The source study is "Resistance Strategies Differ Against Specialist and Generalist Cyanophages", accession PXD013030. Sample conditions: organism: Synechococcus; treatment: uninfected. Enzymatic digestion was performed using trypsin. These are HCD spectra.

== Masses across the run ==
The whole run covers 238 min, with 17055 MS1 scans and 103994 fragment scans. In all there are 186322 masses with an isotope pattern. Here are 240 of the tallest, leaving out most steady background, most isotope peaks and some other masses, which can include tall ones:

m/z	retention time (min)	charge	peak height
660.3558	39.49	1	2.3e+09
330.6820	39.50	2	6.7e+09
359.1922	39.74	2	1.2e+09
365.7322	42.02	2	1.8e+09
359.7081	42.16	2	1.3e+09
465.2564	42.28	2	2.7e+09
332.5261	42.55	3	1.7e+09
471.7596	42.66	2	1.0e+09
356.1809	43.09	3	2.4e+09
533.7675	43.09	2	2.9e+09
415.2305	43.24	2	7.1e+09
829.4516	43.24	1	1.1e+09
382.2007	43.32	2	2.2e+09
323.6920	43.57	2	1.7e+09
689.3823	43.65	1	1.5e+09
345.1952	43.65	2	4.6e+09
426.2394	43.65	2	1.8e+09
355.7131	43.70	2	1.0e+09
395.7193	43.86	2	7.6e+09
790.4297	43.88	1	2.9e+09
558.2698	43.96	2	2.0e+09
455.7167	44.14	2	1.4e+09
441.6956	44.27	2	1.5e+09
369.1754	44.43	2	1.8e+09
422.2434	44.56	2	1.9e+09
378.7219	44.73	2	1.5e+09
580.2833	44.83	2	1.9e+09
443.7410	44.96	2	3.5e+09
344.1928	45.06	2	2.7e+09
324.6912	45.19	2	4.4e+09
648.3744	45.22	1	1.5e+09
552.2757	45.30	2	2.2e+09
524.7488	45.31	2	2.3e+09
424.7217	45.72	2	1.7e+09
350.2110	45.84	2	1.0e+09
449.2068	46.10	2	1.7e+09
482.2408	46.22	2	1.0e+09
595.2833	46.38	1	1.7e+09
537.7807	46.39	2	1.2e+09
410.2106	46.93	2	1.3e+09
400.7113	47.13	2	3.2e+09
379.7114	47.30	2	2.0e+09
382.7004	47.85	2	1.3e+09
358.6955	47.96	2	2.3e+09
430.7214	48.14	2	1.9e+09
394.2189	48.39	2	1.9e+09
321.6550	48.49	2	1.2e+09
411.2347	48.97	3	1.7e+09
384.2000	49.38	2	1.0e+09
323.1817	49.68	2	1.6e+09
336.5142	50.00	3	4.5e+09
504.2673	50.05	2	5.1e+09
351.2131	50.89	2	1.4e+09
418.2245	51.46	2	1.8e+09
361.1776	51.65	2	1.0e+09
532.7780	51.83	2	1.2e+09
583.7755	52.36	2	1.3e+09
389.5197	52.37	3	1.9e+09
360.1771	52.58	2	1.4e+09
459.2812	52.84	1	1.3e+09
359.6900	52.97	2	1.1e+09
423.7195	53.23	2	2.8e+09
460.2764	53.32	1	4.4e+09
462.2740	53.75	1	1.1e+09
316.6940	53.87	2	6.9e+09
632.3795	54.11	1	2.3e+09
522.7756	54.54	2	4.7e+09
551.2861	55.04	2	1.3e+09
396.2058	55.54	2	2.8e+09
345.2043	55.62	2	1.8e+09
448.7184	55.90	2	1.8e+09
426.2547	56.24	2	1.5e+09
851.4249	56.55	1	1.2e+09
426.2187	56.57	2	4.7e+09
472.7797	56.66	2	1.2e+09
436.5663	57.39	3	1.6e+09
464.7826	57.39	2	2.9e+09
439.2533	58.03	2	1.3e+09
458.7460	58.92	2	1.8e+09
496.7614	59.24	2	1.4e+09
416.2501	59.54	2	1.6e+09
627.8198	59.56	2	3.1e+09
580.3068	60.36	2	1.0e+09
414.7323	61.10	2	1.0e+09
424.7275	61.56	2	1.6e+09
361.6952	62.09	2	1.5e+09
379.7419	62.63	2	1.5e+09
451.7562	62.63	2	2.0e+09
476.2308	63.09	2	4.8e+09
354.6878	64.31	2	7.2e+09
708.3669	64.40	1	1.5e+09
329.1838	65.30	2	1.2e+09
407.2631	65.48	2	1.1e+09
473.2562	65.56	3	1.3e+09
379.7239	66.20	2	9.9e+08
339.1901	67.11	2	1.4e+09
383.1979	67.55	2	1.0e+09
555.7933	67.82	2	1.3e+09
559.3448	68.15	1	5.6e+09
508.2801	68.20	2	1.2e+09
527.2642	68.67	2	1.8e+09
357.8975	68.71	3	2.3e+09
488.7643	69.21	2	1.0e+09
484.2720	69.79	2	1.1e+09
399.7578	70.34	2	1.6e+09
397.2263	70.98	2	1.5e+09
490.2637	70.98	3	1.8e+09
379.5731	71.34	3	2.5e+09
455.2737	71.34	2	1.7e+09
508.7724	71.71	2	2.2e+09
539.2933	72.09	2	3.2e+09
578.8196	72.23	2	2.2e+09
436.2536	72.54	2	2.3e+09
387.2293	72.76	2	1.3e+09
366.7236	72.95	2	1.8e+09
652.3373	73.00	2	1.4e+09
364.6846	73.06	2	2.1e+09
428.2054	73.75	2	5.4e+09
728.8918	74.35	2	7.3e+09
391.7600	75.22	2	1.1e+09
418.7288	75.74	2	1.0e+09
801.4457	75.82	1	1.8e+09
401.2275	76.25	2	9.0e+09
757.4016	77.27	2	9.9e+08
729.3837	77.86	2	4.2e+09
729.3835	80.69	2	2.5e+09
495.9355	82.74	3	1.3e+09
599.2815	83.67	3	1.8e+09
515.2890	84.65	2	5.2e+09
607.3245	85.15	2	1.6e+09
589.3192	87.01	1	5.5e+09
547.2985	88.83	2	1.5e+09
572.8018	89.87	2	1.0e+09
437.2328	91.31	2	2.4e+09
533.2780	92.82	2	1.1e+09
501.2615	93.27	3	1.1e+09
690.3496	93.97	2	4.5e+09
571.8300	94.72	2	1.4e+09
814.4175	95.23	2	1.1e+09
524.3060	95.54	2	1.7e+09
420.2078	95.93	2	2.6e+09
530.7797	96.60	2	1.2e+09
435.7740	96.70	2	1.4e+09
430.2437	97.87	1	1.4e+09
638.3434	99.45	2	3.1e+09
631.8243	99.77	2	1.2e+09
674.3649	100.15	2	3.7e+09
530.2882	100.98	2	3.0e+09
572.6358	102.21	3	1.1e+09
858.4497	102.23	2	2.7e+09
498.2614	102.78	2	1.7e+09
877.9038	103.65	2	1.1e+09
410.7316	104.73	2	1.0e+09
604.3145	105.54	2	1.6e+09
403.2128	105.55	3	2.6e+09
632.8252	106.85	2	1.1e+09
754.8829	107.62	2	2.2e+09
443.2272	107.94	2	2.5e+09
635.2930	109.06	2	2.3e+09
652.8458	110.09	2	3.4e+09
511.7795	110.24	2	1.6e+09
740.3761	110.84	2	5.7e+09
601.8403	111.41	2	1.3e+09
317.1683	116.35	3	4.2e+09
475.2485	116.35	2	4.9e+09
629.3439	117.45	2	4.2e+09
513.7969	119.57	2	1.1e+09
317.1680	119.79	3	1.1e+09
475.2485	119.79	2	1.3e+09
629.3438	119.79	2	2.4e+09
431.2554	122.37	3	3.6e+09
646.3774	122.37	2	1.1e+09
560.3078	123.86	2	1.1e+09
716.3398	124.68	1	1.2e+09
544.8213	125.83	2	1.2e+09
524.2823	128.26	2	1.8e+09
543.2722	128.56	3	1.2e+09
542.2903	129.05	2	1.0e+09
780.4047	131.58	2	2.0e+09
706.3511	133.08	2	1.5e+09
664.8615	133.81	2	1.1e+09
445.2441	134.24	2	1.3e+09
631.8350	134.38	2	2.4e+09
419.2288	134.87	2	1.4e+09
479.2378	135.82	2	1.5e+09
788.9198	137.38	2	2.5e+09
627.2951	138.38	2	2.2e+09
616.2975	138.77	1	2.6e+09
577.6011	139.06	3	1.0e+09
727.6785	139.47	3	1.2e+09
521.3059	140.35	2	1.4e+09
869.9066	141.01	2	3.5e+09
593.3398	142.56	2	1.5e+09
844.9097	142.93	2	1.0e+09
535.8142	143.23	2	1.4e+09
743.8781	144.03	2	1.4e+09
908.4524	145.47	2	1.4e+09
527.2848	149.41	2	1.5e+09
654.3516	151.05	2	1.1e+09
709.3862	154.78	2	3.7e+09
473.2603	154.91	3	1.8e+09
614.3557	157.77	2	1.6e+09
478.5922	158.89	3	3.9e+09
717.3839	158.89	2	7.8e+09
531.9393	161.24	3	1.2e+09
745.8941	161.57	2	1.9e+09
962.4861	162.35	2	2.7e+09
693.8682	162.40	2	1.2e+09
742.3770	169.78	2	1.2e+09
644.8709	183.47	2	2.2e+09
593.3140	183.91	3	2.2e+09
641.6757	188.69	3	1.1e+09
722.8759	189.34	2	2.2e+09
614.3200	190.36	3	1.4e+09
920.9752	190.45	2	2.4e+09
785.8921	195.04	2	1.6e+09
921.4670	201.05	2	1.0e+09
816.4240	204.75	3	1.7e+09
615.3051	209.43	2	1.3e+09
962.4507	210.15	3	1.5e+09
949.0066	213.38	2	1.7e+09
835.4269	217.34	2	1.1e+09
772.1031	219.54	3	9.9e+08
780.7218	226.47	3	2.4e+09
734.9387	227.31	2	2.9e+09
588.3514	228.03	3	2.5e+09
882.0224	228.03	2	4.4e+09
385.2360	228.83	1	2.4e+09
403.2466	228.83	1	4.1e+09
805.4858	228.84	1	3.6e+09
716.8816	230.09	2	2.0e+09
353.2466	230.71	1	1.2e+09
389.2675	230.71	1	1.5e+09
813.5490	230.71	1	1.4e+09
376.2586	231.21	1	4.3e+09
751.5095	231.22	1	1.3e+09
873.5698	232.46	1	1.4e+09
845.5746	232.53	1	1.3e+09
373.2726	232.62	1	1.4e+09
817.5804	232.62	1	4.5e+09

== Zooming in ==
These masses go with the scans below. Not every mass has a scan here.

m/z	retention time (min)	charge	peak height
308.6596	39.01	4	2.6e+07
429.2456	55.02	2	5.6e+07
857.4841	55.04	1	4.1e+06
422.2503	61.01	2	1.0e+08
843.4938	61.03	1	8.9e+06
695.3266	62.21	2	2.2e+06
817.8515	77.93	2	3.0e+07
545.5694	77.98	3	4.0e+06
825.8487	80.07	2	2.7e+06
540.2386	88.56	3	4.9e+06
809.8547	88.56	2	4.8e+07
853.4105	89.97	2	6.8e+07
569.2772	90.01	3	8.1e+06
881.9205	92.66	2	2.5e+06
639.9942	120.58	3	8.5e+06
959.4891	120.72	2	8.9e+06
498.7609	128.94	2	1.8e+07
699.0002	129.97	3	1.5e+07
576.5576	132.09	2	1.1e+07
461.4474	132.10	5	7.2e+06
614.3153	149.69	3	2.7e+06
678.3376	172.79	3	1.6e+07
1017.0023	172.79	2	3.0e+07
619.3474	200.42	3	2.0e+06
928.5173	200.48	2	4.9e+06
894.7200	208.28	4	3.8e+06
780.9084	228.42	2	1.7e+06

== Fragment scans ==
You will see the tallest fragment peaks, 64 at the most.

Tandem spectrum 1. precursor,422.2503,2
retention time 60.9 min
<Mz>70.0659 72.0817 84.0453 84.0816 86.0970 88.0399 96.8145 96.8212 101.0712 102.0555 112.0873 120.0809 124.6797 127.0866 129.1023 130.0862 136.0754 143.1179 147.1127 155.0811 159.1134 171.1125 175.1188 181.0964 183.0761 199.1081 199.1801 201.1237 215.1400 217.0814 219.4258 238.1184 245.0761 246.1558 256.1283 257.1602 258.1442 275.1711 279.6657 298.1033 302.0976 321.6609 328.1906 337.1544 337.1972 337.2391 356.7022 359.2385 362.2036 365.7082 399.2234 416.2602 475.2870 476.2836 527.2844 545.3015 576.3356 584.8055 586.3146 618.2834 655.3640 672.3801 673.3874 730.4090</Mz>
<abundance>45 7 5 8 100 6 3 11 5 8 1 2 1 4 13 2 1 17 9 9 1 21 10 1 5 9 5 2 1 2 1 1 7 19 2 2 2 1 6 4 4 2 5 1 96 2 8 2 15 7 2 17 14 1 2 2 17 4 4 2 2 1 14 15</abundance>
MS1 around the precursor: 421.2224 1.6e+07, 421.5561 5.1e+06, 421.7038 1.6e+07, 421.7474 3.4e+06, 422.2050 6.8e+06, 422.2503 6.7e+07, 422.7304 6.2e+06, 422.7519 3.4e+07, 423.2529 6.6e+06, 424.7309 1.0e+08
Peaks accounted for: y1 at 147.11, y2 at 275.17, y3 at 362.20, y4 at 475.29, y5 at 576.34, y6 at 673.39, y6^2 at 337.20, y7 at 730.41, y7^2 at 365.71, b2 at 171.11, y1-18 at 129.10, y1-17 at 130.09, y2-18 at 257.16, y2-17 at 258.14, y5-18^2 at 279.67, y6-18^2 at 328.19, y7-18^2 at 356.70, a2 at 143.12, GP-28 internal at 127.09, GP internal at 155.08, PT-18 internal at 181.10, PT internal at 199.11, IS internal at 201.12, TI internal at 215.14, GPT-18 internal at 238.12, GPT internal at 256.13, PTIS internal at 399.22, PTISQ internal at 527.28, P immonium at 70.07, Q-17 immonium at 84.05, K-17 immonium at 84.08, L/I immonium at 86.10, Q immonium at 101.07
Possible identities:
* LGPTISQK | 99%

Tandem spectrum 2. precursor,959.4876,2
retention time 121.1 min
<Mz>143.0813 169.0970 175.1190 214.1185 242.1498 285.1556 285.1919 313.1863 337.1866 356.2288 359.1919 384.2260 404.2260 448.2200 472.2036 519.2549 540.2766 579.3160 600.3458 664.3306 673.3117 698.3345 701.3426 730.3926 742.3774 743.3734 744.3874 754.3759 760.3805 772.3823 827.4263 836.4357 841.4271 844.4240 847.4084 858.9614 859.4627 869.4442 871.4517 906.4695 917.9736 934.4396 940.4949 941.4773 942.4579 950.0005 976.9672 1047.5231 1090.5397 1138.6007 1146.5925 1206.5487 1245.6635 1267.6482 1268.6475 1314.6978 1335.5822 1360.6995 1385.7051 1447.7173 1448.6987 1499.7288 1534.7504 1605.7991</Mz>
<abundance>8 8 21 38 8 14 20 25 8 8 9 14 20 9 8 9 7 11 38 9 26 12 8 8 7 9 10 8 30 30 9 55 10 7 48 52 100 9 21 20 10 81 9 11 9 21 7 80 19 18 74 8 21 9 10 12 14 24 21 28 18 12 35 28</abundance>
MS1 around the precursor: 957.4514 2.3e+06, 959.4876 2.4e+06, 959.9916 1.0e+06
Peaks accounted for: y1 at 175.12, y3 at 404.23, y5 at 600.35, y6 at 760.38, y7 at 847.41, y8 at 934.44, y9 at 1047.52, y10 at 1146.59, y11 at 1245.66, y12 at 1360.70, y13 at 1447.72, y14 at 1534.75, y15 at 1605.80, b2 at 143.08, b3 at 214.12, b4 at 313.19, b5 at 384.23, b8 at 673.31, b9 at 772.38, b10 at 871.45, y16-17^2 at 844.42, b7-18 at 540.28, b9-18 at 754.38, a4 at 285.19, a5 at 356.23, a9 at 744.39, AAV internal at 242.15
Possible identities:
* AAAVASSDVVLSSC(cam)PVTQR | 99%

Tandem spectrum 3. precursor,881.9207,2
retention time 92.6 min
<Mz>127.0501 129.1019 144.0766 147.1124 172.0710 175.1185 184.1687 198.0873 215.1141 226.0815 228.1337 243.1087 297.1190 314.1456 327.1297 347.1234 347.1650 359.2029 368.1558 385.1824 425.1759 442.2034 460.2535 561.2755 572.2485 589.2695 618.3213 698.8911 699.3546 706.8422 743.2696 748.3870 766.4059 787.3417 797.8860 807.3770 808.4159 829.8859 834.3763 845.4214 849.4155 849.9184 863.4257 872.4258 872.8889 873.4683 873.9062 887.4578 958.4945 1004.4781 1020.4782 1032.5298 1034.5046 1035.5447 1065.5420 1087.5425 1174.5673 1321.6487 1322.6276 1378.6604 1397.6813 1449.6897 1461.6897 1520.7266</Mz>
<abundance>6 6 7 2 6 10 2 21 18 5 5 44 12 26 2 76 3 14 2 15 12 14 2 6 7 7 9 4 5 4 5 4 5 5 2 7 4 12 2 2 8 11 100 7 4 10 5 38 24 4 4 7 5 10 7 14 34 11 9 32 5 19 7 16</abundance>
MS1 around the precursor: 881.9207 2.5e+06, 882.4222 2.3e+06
Peaks accounted for: y1 at 175.12, y3 at 359.20, y4 at 460.25, y6 at 618.32, y9 at 887.46, y10 at 958.49, y11 at 1087.54, y12 at 1174.57, y13 at 1321.65, y14 at 1378.66, y15 at 1449.69, y16 at 1520.73, b1 at 172.07, b2 at 243.11, b3 at 314.15, b4 at 385.18, b5 at 442.20, b6 at 589.27, b2-17 at 226.08, b3-17 at 297.12, b4-17 at 368.16, b5-17 at 425.18, b6-17 at 572.25, b8-18 at 787.34, a1 at 144.08, a2 at 215.11, a6 at 561.28
Possible identities:
* (cam)-NAAAGFSEAPTASATPSR | 70%
* something unlisted | 30%

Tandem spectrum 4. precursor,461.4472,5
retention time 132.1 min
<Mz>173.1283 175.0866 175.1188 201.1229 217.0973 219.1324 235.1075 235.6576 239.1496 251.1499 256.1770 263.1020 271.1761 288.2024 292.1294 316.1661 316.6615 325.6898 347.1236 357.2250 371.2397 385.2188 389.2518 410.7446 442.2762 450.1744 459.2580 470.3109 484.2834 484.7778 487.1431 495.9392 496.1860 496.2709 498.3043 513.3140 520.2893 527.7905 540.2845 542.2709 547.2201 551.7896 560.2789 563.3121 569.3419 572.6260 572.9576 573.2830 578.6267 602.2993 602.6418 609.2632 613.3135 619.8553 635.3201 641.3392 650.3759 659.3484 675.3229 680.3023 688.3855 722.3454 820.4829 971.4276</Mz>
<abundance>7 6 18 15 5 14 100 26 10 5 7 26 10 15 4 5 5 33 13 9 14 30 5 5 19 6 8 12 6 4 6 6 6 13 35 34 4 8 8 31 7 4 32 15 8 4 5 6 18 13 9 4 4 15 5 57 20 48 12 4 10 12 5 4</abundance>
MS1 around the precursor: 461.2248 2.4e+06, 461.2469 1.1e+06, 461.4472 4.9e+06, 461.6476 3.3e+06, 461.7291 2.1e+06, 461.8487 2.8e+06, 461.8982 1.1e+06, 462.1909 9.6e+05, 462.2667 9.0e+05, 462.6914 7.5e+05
Peaks accounted for: y1 at 175.12, y3 at 371.24, y4 at 442.28, y5 at 513.31, y6 at 650.38, y6^2 at 325.69, y8 at 820.48, y8^2 at 410.74, y9^2 at 484.28, y10^2 at 527.79, y11^2 at 563.31, y12^2 at 619.86, y13^2 at 688.39, y13^3 at 459.26, y15^3 at 540.28, y16^3 at 578.63, y17^3 at 602.30, b2 at 256.18, b3 at 385.22, b4 at 498.30, b5 at 569.34, b2-17 at 239.15, a3 at 357.23, a4 at 470.31, SFG internal at 292.13
Possible identities:
* VRELADDQHLASFGIHAAPVR picked at isotope +1 | 99%

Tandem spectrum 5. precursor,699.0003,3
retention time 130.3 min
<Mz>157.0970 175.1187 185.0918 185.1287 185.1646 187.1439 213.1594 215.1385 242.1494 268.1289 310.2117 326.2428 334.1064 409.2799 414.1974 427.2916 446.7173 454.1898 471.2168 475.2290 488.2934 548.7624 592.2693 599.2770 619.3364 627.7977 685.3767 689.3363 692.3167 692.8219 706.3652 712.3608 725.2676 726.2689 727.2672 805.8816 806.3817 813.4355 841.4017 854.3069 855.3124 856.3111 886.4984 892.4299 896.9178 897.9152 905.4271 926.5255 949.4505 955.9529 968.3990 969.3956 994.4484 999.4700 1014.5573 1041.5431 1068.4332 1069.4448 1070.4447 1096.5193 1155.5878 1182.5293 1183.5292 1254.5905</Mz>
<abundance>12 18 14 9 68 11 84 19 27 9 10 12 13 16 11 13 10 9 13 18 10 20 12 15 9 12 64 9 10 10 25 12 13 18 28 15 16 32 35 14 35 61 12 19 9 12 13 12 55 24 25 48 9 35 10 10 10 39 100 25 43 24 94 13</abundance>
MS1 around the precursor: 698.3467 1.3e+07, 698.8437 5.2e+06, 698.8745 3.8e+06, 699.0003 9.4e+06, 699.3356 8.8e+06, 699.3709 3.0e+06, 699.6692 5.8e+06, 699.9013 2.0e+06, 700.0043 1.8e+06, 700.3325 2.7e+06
Peaks accounted for: y4 at 488.29, y5 at 619.34, y6 at 706.37, y8 at 892.43, y8^2 at 446.72, y9 at 949.45, y9^2 at 475.23, y10 at 1096.52, y10^2 at 548.76, y12 at 1254.59, y12^2 at 627.80, y13^2 at 692.32, y15^2 at 805.88, y17^2 at 905.43, y18^2 at 955.95, b2 at 185.09, b4 at 414.20, b6 at 599.28, b7 at 712.36, b8 at 841.40, b10 at 999.47, y6-17 at 689.34, y17-17^2 at 896.92, b3-18 at 268.13, a2 at 157.10, y13^2 isotope at 692.82, y15^2 isotope at 806.38
Possible identities:
* PSTQANLESAFGGESMANRK | 99%

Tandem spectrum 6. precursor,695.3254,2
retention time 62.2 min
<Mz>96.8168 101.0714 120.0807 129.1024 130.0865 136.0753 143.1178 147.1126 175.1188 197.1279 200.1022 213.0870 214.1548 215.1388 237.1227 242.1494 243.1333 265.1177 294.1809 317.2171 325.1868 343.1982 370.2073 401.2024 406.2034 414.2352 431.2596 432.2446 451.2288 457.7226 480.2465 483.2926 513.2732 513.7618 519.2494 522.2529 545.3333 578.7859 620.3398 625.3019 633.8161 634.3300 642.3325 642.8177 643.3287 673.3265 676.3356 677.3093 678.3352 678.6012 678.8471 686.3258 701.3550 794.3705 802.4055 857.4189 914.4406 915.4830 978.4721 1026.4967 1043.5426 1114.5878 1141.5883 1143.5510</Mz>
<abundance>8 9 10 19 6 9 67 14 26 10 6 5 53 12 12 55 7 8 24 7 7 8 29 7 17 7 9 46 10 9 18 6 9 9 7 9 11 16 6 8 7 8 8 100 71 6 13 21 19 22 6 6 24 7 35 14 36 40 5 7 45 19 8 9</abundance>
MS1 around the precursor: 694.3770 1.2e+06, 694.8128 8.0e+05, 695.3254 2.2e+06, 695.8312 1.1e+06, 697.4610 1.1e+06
Peaks accounted for: -
Possible identities: unidentified

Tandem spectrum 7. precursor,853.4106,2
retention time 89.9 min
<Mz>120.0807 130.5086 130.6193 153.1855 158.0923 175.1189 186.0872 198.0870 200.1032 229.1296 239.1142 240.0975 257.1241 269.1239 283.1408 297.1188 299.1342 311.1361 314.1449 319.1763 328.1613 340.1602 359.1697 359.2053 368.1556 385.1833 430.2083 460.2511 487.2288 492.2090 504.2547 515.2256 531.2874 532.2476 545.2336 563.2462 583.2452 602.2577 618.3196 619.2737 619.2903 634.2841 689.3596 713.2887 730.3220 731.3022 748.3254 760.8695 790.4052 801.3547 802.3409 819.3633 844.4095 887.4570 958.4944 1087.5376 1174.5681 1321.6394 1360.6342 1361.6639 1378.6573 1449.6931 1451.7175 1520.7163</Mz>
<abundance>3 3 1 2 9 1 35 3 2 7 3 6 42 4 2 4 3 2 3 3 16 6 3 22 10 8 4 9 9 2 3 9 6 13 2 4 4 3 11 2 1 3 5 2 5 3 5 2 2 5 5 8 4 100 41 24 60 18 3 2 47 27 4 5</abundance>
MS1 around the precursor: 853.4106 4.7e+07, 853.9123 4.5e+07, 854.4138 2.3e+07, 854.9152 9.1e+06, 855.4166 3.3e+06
Peaks accounted for: y1 at 175.12, y3 at 359.21, y4 at 460.25, y5 at 531.29, y6 at 618.32, y7 at 689.36, y8 at 790.41, y9 at 887.46, y10 at 958.49, y11 at 1087.54, y12 at 1174.57, y13 at 1321.64, y14 at 1378.66, y15 at 1449.69, y16^2 at 760.87, b2 at 186.09, b3 at 257.12, b4 at 328.16, b5 at 385.18, b6 at 532.25, b8 at 748.33, b9 at 819.36, b3-18 at 239.11, b3-17 at 240.10, b4-17 at 311.14, b5-17 at 368.16, b6-17 at 515.23, b7-17 at 602.26, b8-18 at 730.32, b8-17 at 731.30, b9-18 at 801.35, b9-17 at 802.34, a2 at 158.09, a3 at 229.13, a6 at 504.25, p-18^2 at 844.41, AAG internal at 200.10, F immonium at 120.08
Possible identities:
* NAAAGFSEAPTASATPSR | 99%

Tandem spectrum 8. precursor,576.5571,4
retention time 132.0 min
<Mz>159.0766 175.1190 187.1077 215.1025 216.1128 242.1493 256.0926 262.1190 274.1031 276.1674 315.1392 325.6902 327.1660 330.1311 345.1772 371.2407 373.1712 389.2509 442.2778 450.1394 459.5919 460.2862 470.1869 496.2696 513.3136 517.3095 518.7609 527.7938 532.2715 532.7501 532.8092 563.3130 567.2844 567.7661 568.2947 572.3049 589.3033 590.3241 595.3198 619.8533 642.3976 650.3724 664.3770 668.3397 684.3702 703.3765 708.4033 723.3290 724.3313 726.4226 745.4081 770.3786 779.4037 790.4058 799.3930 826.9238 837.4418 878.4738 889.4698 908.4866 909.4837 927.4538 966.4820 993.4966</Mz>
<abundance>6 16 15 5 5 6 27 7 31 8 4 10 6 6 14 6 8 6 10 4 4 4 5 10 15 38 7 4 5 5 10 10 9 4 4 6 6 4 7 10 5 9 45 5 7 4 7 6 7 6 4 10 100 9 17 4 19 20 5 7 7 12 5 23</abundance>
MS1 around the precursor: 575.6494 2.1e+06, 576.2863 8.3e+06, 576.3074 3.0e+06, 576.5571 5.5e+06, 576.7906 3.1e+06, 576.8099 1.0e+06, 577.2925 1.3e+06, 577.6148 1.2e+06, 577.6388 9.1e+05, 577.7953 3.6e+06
Peaks accounted for: y1 at 175.12, y3 at 371.24, y4 at 442.28, y5 at 513.31, y6 at 650.37, y6^2 at 325.69, y10^2 at 527.79, y11^2 at 563.31, y12^2 at 619.85, b6 at 684.37, b7 at 799.39, b8 at 927.45, b10^2 at 589.30, b12^2 at 668.34, b14^2 at 770.38, b15^2 at 826.92, b18^2 at 966.48, b5-18^2 at 276.17
Possible identities:
* VRELADDQHLASFGIHAAPVR picked at isotope +1 | 99%

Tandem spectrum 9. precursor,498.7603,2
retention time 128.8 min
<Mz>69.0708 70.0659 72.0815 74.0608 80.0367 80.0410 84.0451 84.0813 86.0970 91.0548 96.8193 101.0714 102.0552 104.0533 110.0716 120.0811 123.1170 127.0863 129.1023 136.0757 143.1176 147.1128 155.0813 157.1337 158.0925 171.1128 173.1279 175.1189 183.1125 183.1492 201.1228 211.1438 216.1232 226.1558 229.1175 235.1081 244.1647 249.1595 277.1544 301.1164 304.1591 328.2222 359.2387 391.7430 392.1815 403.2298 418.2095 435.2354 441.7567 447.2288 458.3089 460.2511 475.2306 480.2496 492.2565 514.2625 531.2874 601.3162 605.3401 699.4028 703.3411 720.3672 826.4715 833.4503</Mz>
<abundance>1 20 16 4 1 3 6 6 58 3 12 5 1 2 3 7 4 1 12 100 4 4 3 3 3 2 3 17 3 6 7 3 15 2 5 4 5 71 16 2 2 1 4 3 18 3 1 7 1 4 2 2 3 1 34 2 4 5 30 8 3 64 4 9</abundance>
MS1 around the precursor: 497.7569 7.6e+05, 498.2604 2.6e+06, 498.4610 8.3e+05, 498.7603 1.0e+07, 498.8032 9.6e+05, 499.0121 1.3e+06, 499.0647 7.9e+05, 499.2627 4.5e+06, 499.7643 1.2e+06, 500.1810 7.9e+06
Peaks accounted for: y1 at 175.12, y3 at 435.24, y4 at 492.26, y5 at 605.34, y6 at 720.37, y7 at 833.45, b2 at 277.15, b3 at 392.18, y1-17 at 158.09, y3-17 at 418.21, y4-17 at 475.23, y6-17 at 703.34, a2 at 249.16, GP-28 internal at 127.09, LG-28 internal at 143.12, GP internal at 155.08, LG internal at 171.11, LD-28 internal at 201.12, LD internal at 229.12, P immonium at 70.07, L/I immonium at 86.10, Y immonium at 136.08
Possible identities:
* YLDLGPYR | 99%

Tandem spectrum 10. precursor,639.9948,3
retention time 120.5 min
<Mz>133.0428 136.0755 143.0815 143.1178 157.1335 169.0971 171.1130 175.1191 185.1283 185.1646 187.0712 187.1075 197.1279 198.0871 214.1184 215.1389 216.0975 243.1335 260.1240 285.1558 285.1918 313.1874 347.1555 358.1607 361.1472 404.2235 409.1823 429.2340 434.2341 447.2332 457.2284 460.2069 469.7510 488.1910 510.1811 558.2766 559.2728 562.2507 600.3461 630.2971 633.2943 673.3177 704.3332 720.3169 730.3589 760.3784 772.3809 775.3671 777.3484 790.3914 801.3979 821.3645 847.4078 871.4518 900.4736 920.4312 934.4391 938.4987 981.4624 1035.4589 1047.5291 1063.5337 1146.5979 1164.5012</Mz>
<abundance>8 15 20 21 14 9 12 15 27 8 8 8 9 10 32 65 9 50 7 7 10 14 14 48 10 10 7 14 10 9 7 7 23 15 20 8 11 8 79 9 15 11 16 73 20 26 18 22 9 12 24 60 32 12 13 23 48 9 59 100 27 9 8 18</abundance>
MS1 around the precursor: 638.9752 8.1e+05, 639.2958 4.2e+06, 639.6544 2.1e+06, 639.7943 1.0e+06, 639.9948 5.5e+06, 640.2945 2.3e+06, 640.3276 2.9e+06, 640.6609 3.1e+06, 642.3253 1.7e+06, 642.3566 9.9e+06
Same neutral mass as scan 2, at another charge. The peaks in common include scan 2's y1, y3, y5, y6, y7, y8, y9 and y10.
Peaks accounted for: y1 at 175.12, y3 at 404.22, y5 at 600.35, y6 at 760.38, y7 at 847.41, y8 at 934.44, y9 at 1047.53, y10 at 1146.60, b2 at 143.08, b3 at 214.12, b4 at 313.19, b8 at 673.32, b9 at 772.38, b10 at 871.45, a4 at 285.19, C(cam) immonium at 133.04
Possible identities:
* AAAVASSDVVLSSC(cam)PVTQR | 99%

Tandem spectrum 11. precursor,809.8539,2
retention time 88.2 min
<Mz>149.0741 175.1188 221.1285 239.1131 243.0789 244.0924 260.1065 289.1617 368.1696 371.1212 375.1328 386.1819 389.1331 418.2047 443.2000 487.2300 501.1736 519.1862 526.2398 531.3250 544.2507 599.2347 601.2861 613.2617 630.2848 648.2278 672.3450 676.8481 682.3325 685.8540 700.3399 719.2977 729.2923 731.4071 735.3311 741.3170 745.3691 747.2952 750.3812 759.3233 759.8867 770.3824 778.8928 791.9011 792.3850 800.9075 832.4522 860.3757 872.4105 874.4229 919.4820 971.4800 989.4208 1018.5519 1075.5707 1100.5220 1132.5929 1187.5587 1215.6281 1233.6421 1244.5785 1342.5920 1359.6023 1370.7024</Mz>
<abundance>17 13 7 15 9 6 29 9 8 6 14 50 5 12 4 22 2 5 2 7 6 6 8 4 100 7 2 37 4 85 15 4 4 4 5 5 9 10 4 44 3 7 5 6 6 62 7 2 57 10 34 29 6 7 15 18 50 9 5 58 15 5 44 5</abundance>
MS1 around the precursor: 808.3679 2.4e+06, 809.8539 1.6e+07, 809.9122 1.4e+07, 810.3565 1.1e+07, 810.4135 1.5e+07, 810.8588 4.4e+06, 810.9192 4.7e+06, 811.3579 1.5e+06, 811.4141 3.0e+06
Peaks accounted for: y1 at 175.12, y2 at 289.16, y3 at 418.20, y5 at 630.28, y6 at 759.32, y7 at 872.41, y8 at 971.48, y9 at 1100.52, y10 at 1187.56, y11 at 1244.58, y12 at 1359.60, b2 at 260.11, b3 at 375.13, b5 at 519.19, b6 at 648.23, b7 at 747.30, b8 at 860.38, b9 at 989.42, y5-17 at 613.26, y6-18 at 741.32, y13-18^2 at 735.33, b2-17 at 243.08, b5-18 at 501.17, b7-18 at 729.29, a7 at 719.30, QD internal at 244.09, DGSE internal at 389.13
Possible identities:
* MQDGSEVLEPDENR | 99%
Likely also present: TFHTGGVSTAETGVVR/2 at m/z 809.91, with b3 at 386.18, b4 at 487.23, y5 at 531.33, b5 at 544.25, b7 at 700.34, y7 at 731.41, y8 at 832.45, y9 at 919.48, y10 at 1018.55, y11 at 1075.57, y12 at 1132.59, y13 at 1233.64, y14 at 1370.70

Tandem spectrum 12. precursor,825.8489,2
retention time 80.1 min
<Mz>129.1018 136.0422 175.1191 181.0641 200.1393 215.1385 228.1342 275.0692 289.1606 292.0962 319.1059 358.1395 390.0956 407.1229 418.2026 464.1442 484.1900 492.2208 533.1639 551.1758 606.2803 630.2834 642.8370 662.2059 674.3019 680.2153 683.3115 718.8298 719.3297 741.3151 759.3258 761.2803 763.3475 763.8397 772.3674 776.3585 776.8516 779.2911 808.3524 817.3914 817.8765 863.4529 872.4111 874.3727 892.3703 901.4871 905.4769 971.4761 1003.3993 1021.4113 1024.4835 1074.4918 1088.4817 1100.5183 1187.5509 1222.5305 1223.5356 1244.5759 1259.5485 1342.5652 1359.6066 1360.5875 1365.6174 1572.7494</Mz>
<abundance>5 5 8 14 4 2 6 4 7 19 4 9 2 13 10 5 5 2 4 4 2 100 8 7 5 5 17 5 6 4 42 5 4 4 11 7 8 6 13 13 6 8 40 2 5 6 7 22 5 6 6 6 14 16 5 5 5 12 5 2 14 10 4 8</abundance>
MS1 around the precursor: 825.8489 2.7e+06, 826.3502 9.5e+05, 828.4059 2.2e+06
Compared with scan 11, the neutral mass is about 31.99 Da heavier. The peaks in common include that scan's y5, y6, y7, y8, y9, y10, y11 and y12. Shifted by that mass: that scan's b2 to 292.10, b3 to 407.12, b5 to 551.18, b6 to 680.22, b7 to 779.29.
Peaks accounted for: y1 at 175.12, y2 at 289.16, y3 at 418.20, y5 at 630.28, y6 at 759.33, y7 at 872.41, y8 at 971.48, y9 at 1100.52, y10 at 1187.55, y11 at 1244.58, y12 at 1359.61, b2 at 292.10, b3 at 407.12, b4 at 464.14, b5 at 551.18, b6 at 680.22, b7 at 779.29, b8 at 892.37, b9 at 1021.41, y6-18 at 741.32, y12-17 at 1342.57, b2-17 at 275.07, b3-17 at 390.10, b5-18 at 533.16, b6-18 at 662.21, b7-18 at 761.28, b9-18 at 1003.40, a1 at 136.04
Possible identities:
* M(diox)QDGSEVLEPDENR | 90%

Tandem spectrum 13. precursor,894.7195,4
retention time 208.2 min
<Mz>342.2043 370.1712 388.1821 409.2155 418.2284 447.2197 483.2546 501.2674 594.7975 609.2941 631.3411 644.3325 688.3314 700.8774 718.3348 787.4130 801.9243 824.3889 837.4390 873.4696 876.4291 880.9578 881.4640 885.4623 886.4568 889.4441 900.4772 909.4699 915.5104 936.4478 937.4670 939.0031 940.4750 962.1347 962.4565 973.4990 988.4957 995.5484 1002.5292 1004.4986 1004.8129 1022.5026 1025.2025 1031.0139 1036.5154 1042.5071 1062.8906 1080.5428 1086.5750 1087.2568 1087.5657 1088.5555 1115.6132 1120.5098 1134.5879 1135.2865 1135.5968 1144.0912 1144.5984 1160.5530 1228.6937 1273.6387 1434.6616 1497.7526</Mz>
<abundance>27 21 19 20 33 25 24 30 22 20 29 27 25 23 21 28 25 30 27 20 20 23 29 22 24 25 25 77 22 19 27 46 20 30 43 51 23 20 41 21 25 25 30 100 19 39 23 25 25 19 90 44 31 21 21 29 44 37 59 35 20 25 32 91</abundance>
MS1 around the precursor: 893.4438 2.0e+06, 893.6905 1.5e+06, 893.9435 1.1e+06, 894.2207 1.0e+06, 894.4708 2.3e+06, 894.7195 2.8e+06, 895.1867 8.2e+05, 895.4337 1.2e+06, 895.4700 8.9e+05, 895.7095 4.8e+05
Peaks accounted for: y8 at 915.51, y9 at 1002.53, y10 at 1115.61, y11 at 1228.69, y15^2 at 801.92, y16^2 at 837.44, y17^2 at 880.96, y18^2 at 909.47, y19^2 at 973.50, y20^2 at 1031.01, y21^2 at 1087.57, y22^2 at 1144.09, y29^3 at 1025.20, y30^3 at 1062.89, y31^3 at 1086.58, y33^3 at 1134.59, b5 at 388.18, b6 at 501.27, b12^2 at 594.80, b13^2 at 644.33, b14^2 at 700.88, y20-17^2 at 1022.50, y22-17^2 at 1135.60, b5-18 at 370.17, b6-18 at 483.25, LID internal at 342.20, y17^2 isotope at 881.46, y22^2 isotope at 1144.60
Possible identities:
* ATGSAITDKPM(ox)VVLIDQGSASASEILSGALQENKR picked at isotope +2 | 95%

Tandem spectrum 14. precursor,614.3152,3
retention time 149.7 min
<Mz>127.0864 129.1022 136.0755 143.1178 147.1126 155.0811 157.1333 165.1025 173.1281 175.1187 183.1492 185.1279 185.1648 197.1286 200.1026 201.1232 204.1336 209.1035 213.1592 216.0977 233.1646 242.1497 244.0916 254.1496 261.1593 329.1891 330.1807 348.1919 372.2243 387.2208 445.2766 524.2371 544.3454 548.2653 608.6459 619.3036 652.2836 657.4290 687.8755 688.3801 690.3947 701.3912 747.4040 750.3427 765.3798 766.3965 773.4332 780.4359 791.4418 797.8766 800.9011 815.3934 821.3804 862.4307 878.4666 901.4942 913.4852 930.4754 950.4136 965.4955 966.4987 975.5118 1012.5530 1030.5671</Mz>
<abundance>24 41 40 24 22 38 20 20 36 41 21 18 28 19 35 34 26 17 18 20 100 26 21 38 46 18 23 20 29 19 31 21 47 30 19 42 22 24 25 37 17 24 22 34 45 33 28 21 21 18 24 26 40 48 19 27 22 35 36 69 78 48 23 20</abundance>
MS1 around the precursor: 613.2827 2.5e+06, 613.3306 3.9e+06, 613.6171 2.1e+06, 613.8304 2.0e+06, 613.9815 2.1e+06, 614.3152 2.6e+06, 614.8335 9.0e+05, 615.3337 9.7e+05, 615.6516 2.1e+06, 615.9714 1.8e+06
Peaks accounted for: y1 at 147.11, y5 at 548.27, y6 at 619.30, y7 at 750.34, y8 at 821.38, y9 at 950.41, b2 at 209.10, b7 at 690.39, b8 at 791.44, y1-18 at 129.10, b8-18 at 773.43, b8-18^2 at 387.22
Possible identities:
* AHPGLTITVEAMATQGDK picked at isotope +1 | 99%

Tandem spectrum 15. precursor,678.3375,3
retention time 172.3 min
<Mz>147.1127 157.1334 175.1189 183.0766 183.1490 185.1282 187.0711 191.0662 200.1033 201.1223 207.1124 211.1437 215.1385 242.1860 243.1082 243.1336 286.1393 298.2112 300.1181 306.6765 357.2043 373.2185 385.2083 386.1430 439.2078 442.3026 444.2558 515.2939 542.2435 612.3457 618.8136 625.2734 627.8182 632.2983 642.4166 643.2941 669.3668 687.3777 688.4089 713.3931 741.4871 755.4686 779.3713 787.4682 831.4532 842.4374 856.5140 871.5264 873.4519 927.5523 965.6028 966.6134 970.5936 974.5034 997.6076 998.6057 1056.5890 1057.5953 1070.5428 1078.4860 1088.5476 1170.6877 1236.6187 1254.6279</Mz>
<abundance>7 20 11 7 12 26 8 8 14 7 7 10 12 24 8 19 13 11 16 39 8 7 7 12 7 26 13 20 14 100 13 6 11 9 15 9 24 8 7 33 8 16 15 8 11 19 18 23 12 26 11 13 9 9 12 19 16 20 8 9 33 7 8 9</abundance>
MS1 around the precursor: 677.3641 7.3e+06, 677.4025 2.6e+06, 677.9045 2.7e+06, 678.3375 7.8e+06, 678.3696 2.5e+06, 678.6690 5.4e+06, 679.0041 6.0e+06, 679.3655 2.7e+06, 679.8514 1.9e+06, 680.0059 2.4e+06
Peaks accounted for: y1 at 175.12, y3 at 373.22, y4 at 444.26, y5 at 515.29, y6 at 612.35, y6^2 at 306.68, y7 at 713.39, y7^2 at 357.20, y8 at 842.44, y10 at 1070.54, y12 at 1254.63, y12^2 at 627.82, b2 at 200.10, b6 at 632.30, b7 at 779.37, b10 at 1078.49, y12-18 at 1236.62, y12-18^2 at 618.81, b2-17 at 183.08, GEV internal at 286.14, PSD internal at 300.12, PSDLE internal at 542.24, PSDLET internal at 643.29
Possible identities:
* AQGEVFFPSDLETPAATPR | 99%
Likely also present: ALLEADVSLPVVK/2 at m/z 677.40, with y1 at 147.11, b2 at 185.13, b3 at 298.21, y4 at 442.30, y6 at 642.42, y7 at 741.49, y8 at 856.51, y9 at 927.55, y10 at 1056.59

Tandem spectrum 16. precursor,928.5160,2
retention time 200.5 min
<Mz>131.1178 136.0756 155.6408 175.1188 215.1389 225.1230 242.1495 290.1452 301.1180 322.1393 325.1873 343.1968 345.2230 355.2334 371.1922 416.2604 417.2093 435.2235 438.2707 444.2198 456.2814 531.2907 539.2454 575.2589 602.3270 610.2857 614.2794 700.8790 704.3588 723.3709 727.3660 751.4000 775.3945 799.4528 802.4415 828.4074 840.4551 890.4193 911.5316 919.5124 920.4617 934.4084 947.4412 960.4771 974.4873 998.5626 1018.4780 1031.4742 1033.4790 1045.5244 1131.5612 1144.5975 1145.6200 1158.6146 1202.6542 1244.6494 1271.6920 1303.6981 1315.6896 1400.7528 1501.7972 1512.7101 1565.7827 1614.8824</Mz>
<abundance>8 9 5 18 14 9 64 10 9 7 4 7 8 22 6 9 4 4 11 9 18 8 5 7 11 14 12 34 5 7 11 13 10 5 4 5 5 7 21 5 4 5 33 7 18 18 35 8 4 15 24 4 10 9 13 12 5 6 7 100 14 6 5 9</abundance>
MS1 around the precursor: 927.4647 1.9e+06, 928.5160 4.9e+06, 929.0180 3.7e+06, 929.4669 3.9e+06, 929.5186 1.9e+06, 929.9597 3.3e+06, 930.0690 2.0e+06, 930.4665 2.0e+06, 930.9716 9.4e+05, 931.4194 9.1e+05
Peaks accounted for: y1 at 175.12, y3 at 416.26, y4 at 531.29, y5 at 602.33, y8 at 911.53, y9 at 998.56, y10 at 1145.62, y11 at 1202.65, y12 at 1303.70, y13 at 1400.75, y13^2 at 700.88, y14 at 1501.80, y14^2 at 751.40, y15 at 1614.88, b2 at 242.15, b3 at 355.23, b4 at 456.28, b2-17 at 225.12, b4-18 at 438.27, b8-18 at 840.46, p-18^2 at 919.51, LT internal at 215.14, QLT-18 internal at 325.19, QLT internal at 343.20
Possible identities:
* LQLTPTGFSPLVADQLR | 99%
Likely also present: TTDVTGQITAFTADDGSAVEMVMPGDR/3 at m/z 929.09, with y2 at 290.15, y4 at 444.22, y5 at 575.26, y8 at 934.41, y9 at 1033.48

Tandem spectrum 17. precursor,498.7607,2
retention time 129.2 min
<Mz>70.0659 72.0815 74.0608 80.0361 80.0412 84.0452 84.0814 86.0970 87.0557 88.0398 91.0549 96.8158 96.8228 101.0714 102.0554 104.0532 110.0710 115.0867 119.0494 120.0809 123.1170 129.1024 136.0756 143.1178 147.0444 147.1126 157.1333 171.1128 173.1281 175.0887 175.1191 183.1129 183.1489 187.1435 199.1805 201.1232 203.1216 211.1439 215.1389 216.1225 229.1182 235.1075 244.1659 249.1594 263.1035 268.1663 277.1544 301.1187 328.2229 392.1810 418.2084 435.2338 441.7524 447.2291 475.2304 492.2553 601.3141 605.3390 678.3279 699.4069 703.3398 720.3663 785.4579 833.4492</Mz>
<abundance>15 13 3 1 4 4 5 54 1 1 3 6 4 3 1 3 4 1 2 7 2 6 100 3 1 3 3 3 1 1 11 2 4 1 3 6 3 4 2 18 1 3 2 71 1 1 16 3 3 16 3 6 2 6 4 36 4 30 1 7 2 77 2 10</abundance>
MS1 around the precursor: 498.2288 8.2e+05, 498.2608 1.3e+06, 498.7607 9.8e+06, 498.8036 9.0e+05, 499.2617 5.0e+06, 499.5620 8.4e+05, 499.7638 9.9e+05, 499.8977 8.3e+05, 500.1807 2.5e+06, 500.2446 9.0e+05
The same precursor as scan 9 and at about the same time. The peaks in common include that scan's b2, b3, y1, y3, y4, y5, y6 and y7.
Peaks accounted for: y1 at 175.12, y3 at 435.23, y4 at 492.26, y5 at 605.34, y6 at 720.37, y7 at 833.45, b2 at 277.15, b3 at 392.18, y3-17 at 418.21, y4-17 at 475.23, y6-17 at 703.34, a2 at 249.16, LG-28 internal at 143.12, LG internal at 171.11, LD-28 internal at 201.12, LD internal at 229.12, LGP internal at 268.17, P immonium at 70.07, L/I immonium at 86.10, D immonium at 88.04, Y immonium at 136.08
Possible identities:
* YLDLGPYR | 99%

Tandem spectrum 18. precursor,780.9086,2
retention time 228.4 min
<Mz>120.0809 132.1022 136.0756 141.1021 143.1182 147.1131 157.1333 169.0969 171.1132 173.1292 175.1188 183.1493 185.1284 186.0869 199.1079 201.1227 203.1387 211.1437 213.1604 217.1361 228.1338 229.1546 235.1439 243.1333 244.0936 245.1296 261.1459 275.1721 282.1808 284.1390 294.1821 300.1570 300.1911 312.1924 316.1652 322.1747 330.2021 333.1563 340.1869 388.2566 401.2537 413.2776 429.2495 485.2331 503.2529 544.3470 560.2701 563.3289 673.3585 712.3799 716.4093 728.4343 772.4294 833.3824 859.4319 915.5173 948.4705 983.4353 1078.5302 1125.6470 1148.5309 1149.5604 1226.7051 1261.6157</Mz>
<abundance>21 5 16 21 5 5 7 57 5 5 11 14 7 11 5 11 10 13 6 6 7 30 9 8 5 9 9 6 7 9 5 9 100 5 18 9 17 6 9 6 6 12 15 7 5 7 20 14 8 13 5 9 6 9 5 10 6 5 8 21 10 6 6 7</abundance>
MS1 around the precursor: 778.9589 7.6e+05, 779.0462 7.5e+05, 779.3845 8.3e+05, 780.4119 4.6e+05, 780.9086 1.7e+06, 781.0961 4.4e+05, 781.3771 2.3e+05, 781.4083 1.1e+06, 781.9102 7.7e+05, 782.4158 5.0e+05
Peaks accounted for: y1 at 132.10, y2 at 203.14, y3 at 300.19, y4 at 413.28, y7 at 728.43, b2 at 185.13, b3 at 300.16, b7 at 833.38, b10 at 1148.53, b11 at 1261.62, y3-18 at 282.18, a2 at 157.13, PFA internal at 316.17, PFAL internal at 429.25, PWPFAL internal at 712.38, F immonium at 120.08, Y immonium at 136.08
Possible identities:
* LADYSPWPFALPAI | 99%

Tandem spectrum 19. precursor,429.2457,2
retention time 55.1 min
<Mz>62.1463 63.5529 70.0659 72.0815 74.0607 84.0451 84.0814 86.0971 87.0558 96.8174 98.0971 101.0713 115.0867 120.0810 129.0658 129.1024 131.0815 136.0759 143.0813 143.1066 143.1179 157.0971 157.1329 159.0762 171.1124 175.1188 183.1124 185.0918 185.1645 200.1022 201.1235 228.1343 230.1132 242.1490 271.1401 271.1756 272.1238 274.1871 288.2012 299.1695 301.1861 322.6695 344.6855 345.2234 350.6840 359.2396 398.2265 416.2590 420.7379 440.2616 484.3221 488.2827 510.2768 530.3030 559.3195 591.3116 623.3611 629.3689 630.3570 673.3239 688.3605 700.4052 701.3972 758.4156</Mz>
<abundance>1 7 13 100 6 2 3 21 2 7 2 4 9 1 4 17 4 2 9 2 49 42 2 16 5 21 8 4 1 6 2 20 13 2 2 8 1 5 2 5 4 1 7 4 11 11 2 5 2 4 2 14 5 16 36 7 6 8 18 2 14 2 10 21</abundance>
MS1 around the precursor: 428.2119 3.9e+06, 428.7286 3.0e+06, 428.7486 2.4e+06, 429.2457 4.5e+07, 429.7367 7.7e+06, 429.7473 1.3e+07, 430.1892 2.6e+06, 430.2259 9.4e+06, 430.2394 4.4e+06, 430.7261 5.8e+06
Peaks accounted for: y1 at 175.12, y2 at 288.20, y3 at 359.24, y4 at 488.28, y5 at 559.32, y6 at 630.36, y7 at 701.40, y8 at 758.42, b2 at 157.10, b3 at 228.13, b4 at 299.17, y2-17 at 271.18, a2 at 129.10, GA-28 internal at 101.07, AA-28 internal at 115.09, GA internal at 129.07, AA internal at 143.08, GAA internal at 200.10, GAAA internal at 271.14, AAE internal at 272.12, V immonium at 72.08, E-18 immonium at 84.05, L/I immonium at 86.10
Possible identities:
* VGAAAEAIR | 99%

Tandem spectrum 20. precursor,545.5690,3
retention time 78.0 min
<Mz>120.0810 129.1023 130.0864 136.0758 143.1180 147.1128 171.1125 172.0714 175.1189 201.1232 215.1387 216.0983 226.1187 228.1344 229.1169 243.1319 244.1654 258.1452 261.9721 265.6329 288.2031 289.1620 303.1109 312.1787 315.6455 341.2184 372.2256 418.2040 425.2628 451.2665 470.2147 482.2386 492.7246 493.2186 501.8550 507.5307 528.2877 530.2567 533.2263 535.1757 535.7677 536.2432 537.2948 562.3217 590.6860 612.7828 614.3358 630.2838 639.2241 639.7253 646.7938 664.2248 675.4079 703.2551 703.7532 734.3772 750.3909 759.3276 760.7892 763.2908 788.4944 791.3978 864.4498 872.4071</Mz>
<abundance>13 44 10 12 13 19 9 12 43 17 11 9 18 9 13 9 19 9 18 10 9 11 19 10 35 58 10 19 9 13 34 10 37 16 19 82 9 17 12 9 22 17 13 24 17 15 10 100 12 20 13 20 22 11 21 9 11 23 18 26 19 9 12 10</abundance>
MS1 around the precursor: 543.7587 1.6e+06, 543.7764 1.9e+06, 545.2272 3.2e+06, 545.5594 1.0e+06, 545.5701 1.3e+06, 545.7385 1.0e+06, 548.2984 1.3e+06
Relative to scan 11, the neutral mass is about 15.99 Da heavier. Shared peaks include scan 11's y1, y2, y3, y5, y6 and y7. Moved by the same mass: scan 11's b5 to 535.18, b6 to 664.22, b7 to 763.29.
Peaks accounted for: y1 at 175.12, y2 at 289.16, y3 at 418.20, y4 at 533.23, y5 at 630.28, y5^2 at 315.65, y6 at 759.33, y7 at 872.41, b5 at 535.18, b6 at 664.22, b7 at 763.29
Possible identities:
* M(ox)QDGSEVLEPDENR | 99%

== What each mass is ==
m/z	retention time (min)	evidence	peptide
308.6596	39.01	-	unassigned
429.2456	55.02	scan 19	VGAAAEAIR
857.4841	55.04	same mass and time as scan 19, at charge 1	VGAAAEAIR
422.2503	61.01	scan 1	LGPTISQK
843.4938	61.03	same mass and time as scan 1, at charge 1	LGPTISQK
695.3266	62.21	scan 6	unassigned
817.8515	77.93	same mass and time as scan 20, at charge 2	M(ox)QDGSEVLEPDENR
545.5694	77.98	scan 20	M(ox)QDGSEVLEPDENR
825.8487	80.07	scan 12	M(diox)QDGSEVLEPDENR
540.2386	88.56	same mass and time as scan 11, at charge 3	MQDGSEVLEPDENR
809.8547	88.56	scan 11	MQDGSEVLEPDENR
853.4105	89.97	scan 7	NAAAGFSEAPTASATPSR
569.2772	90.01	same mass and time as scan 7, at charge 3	NAAAGFSEAPTASATPSR
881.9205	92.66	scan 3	(cam)-NAAAGFSEAPTASATPSR (uncertain)
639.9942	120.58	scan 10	AAAVASSDVVLSSC(cam)PVTQR
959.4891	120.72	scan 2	AAAVASSDVVLSSC(cam)PVTQR
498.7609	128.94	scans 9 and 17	YLDLGPYR
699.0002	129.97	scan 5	PSTQANLESAFGGESMANRK
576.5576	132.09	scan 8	VRELADDQHLASFGIHAAPVR picked at isotope +1
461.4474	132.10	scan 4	VRELADDQHLASFGIHAAPVR picked at isotope +1
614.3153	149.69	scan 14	AHPGLTITVEAMATQGDK picked at isotope +1
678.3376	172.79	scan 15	AQGEVFFPSDLETPAATPR
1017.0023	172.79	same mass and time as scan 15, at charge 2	AQGEVFFPSDLETPAATPR
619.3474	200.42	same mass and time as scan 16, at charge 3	LQLTPTGFSPLVADQLR
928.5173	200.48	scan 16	LQLTPTGFSPLVADQLR
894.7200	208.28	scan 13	ATGSAITDKPM(ox)VVLIDQGSASASEILSGALQENKR picked at isotope +2
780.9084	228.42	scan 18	LADYSPWPFALPAI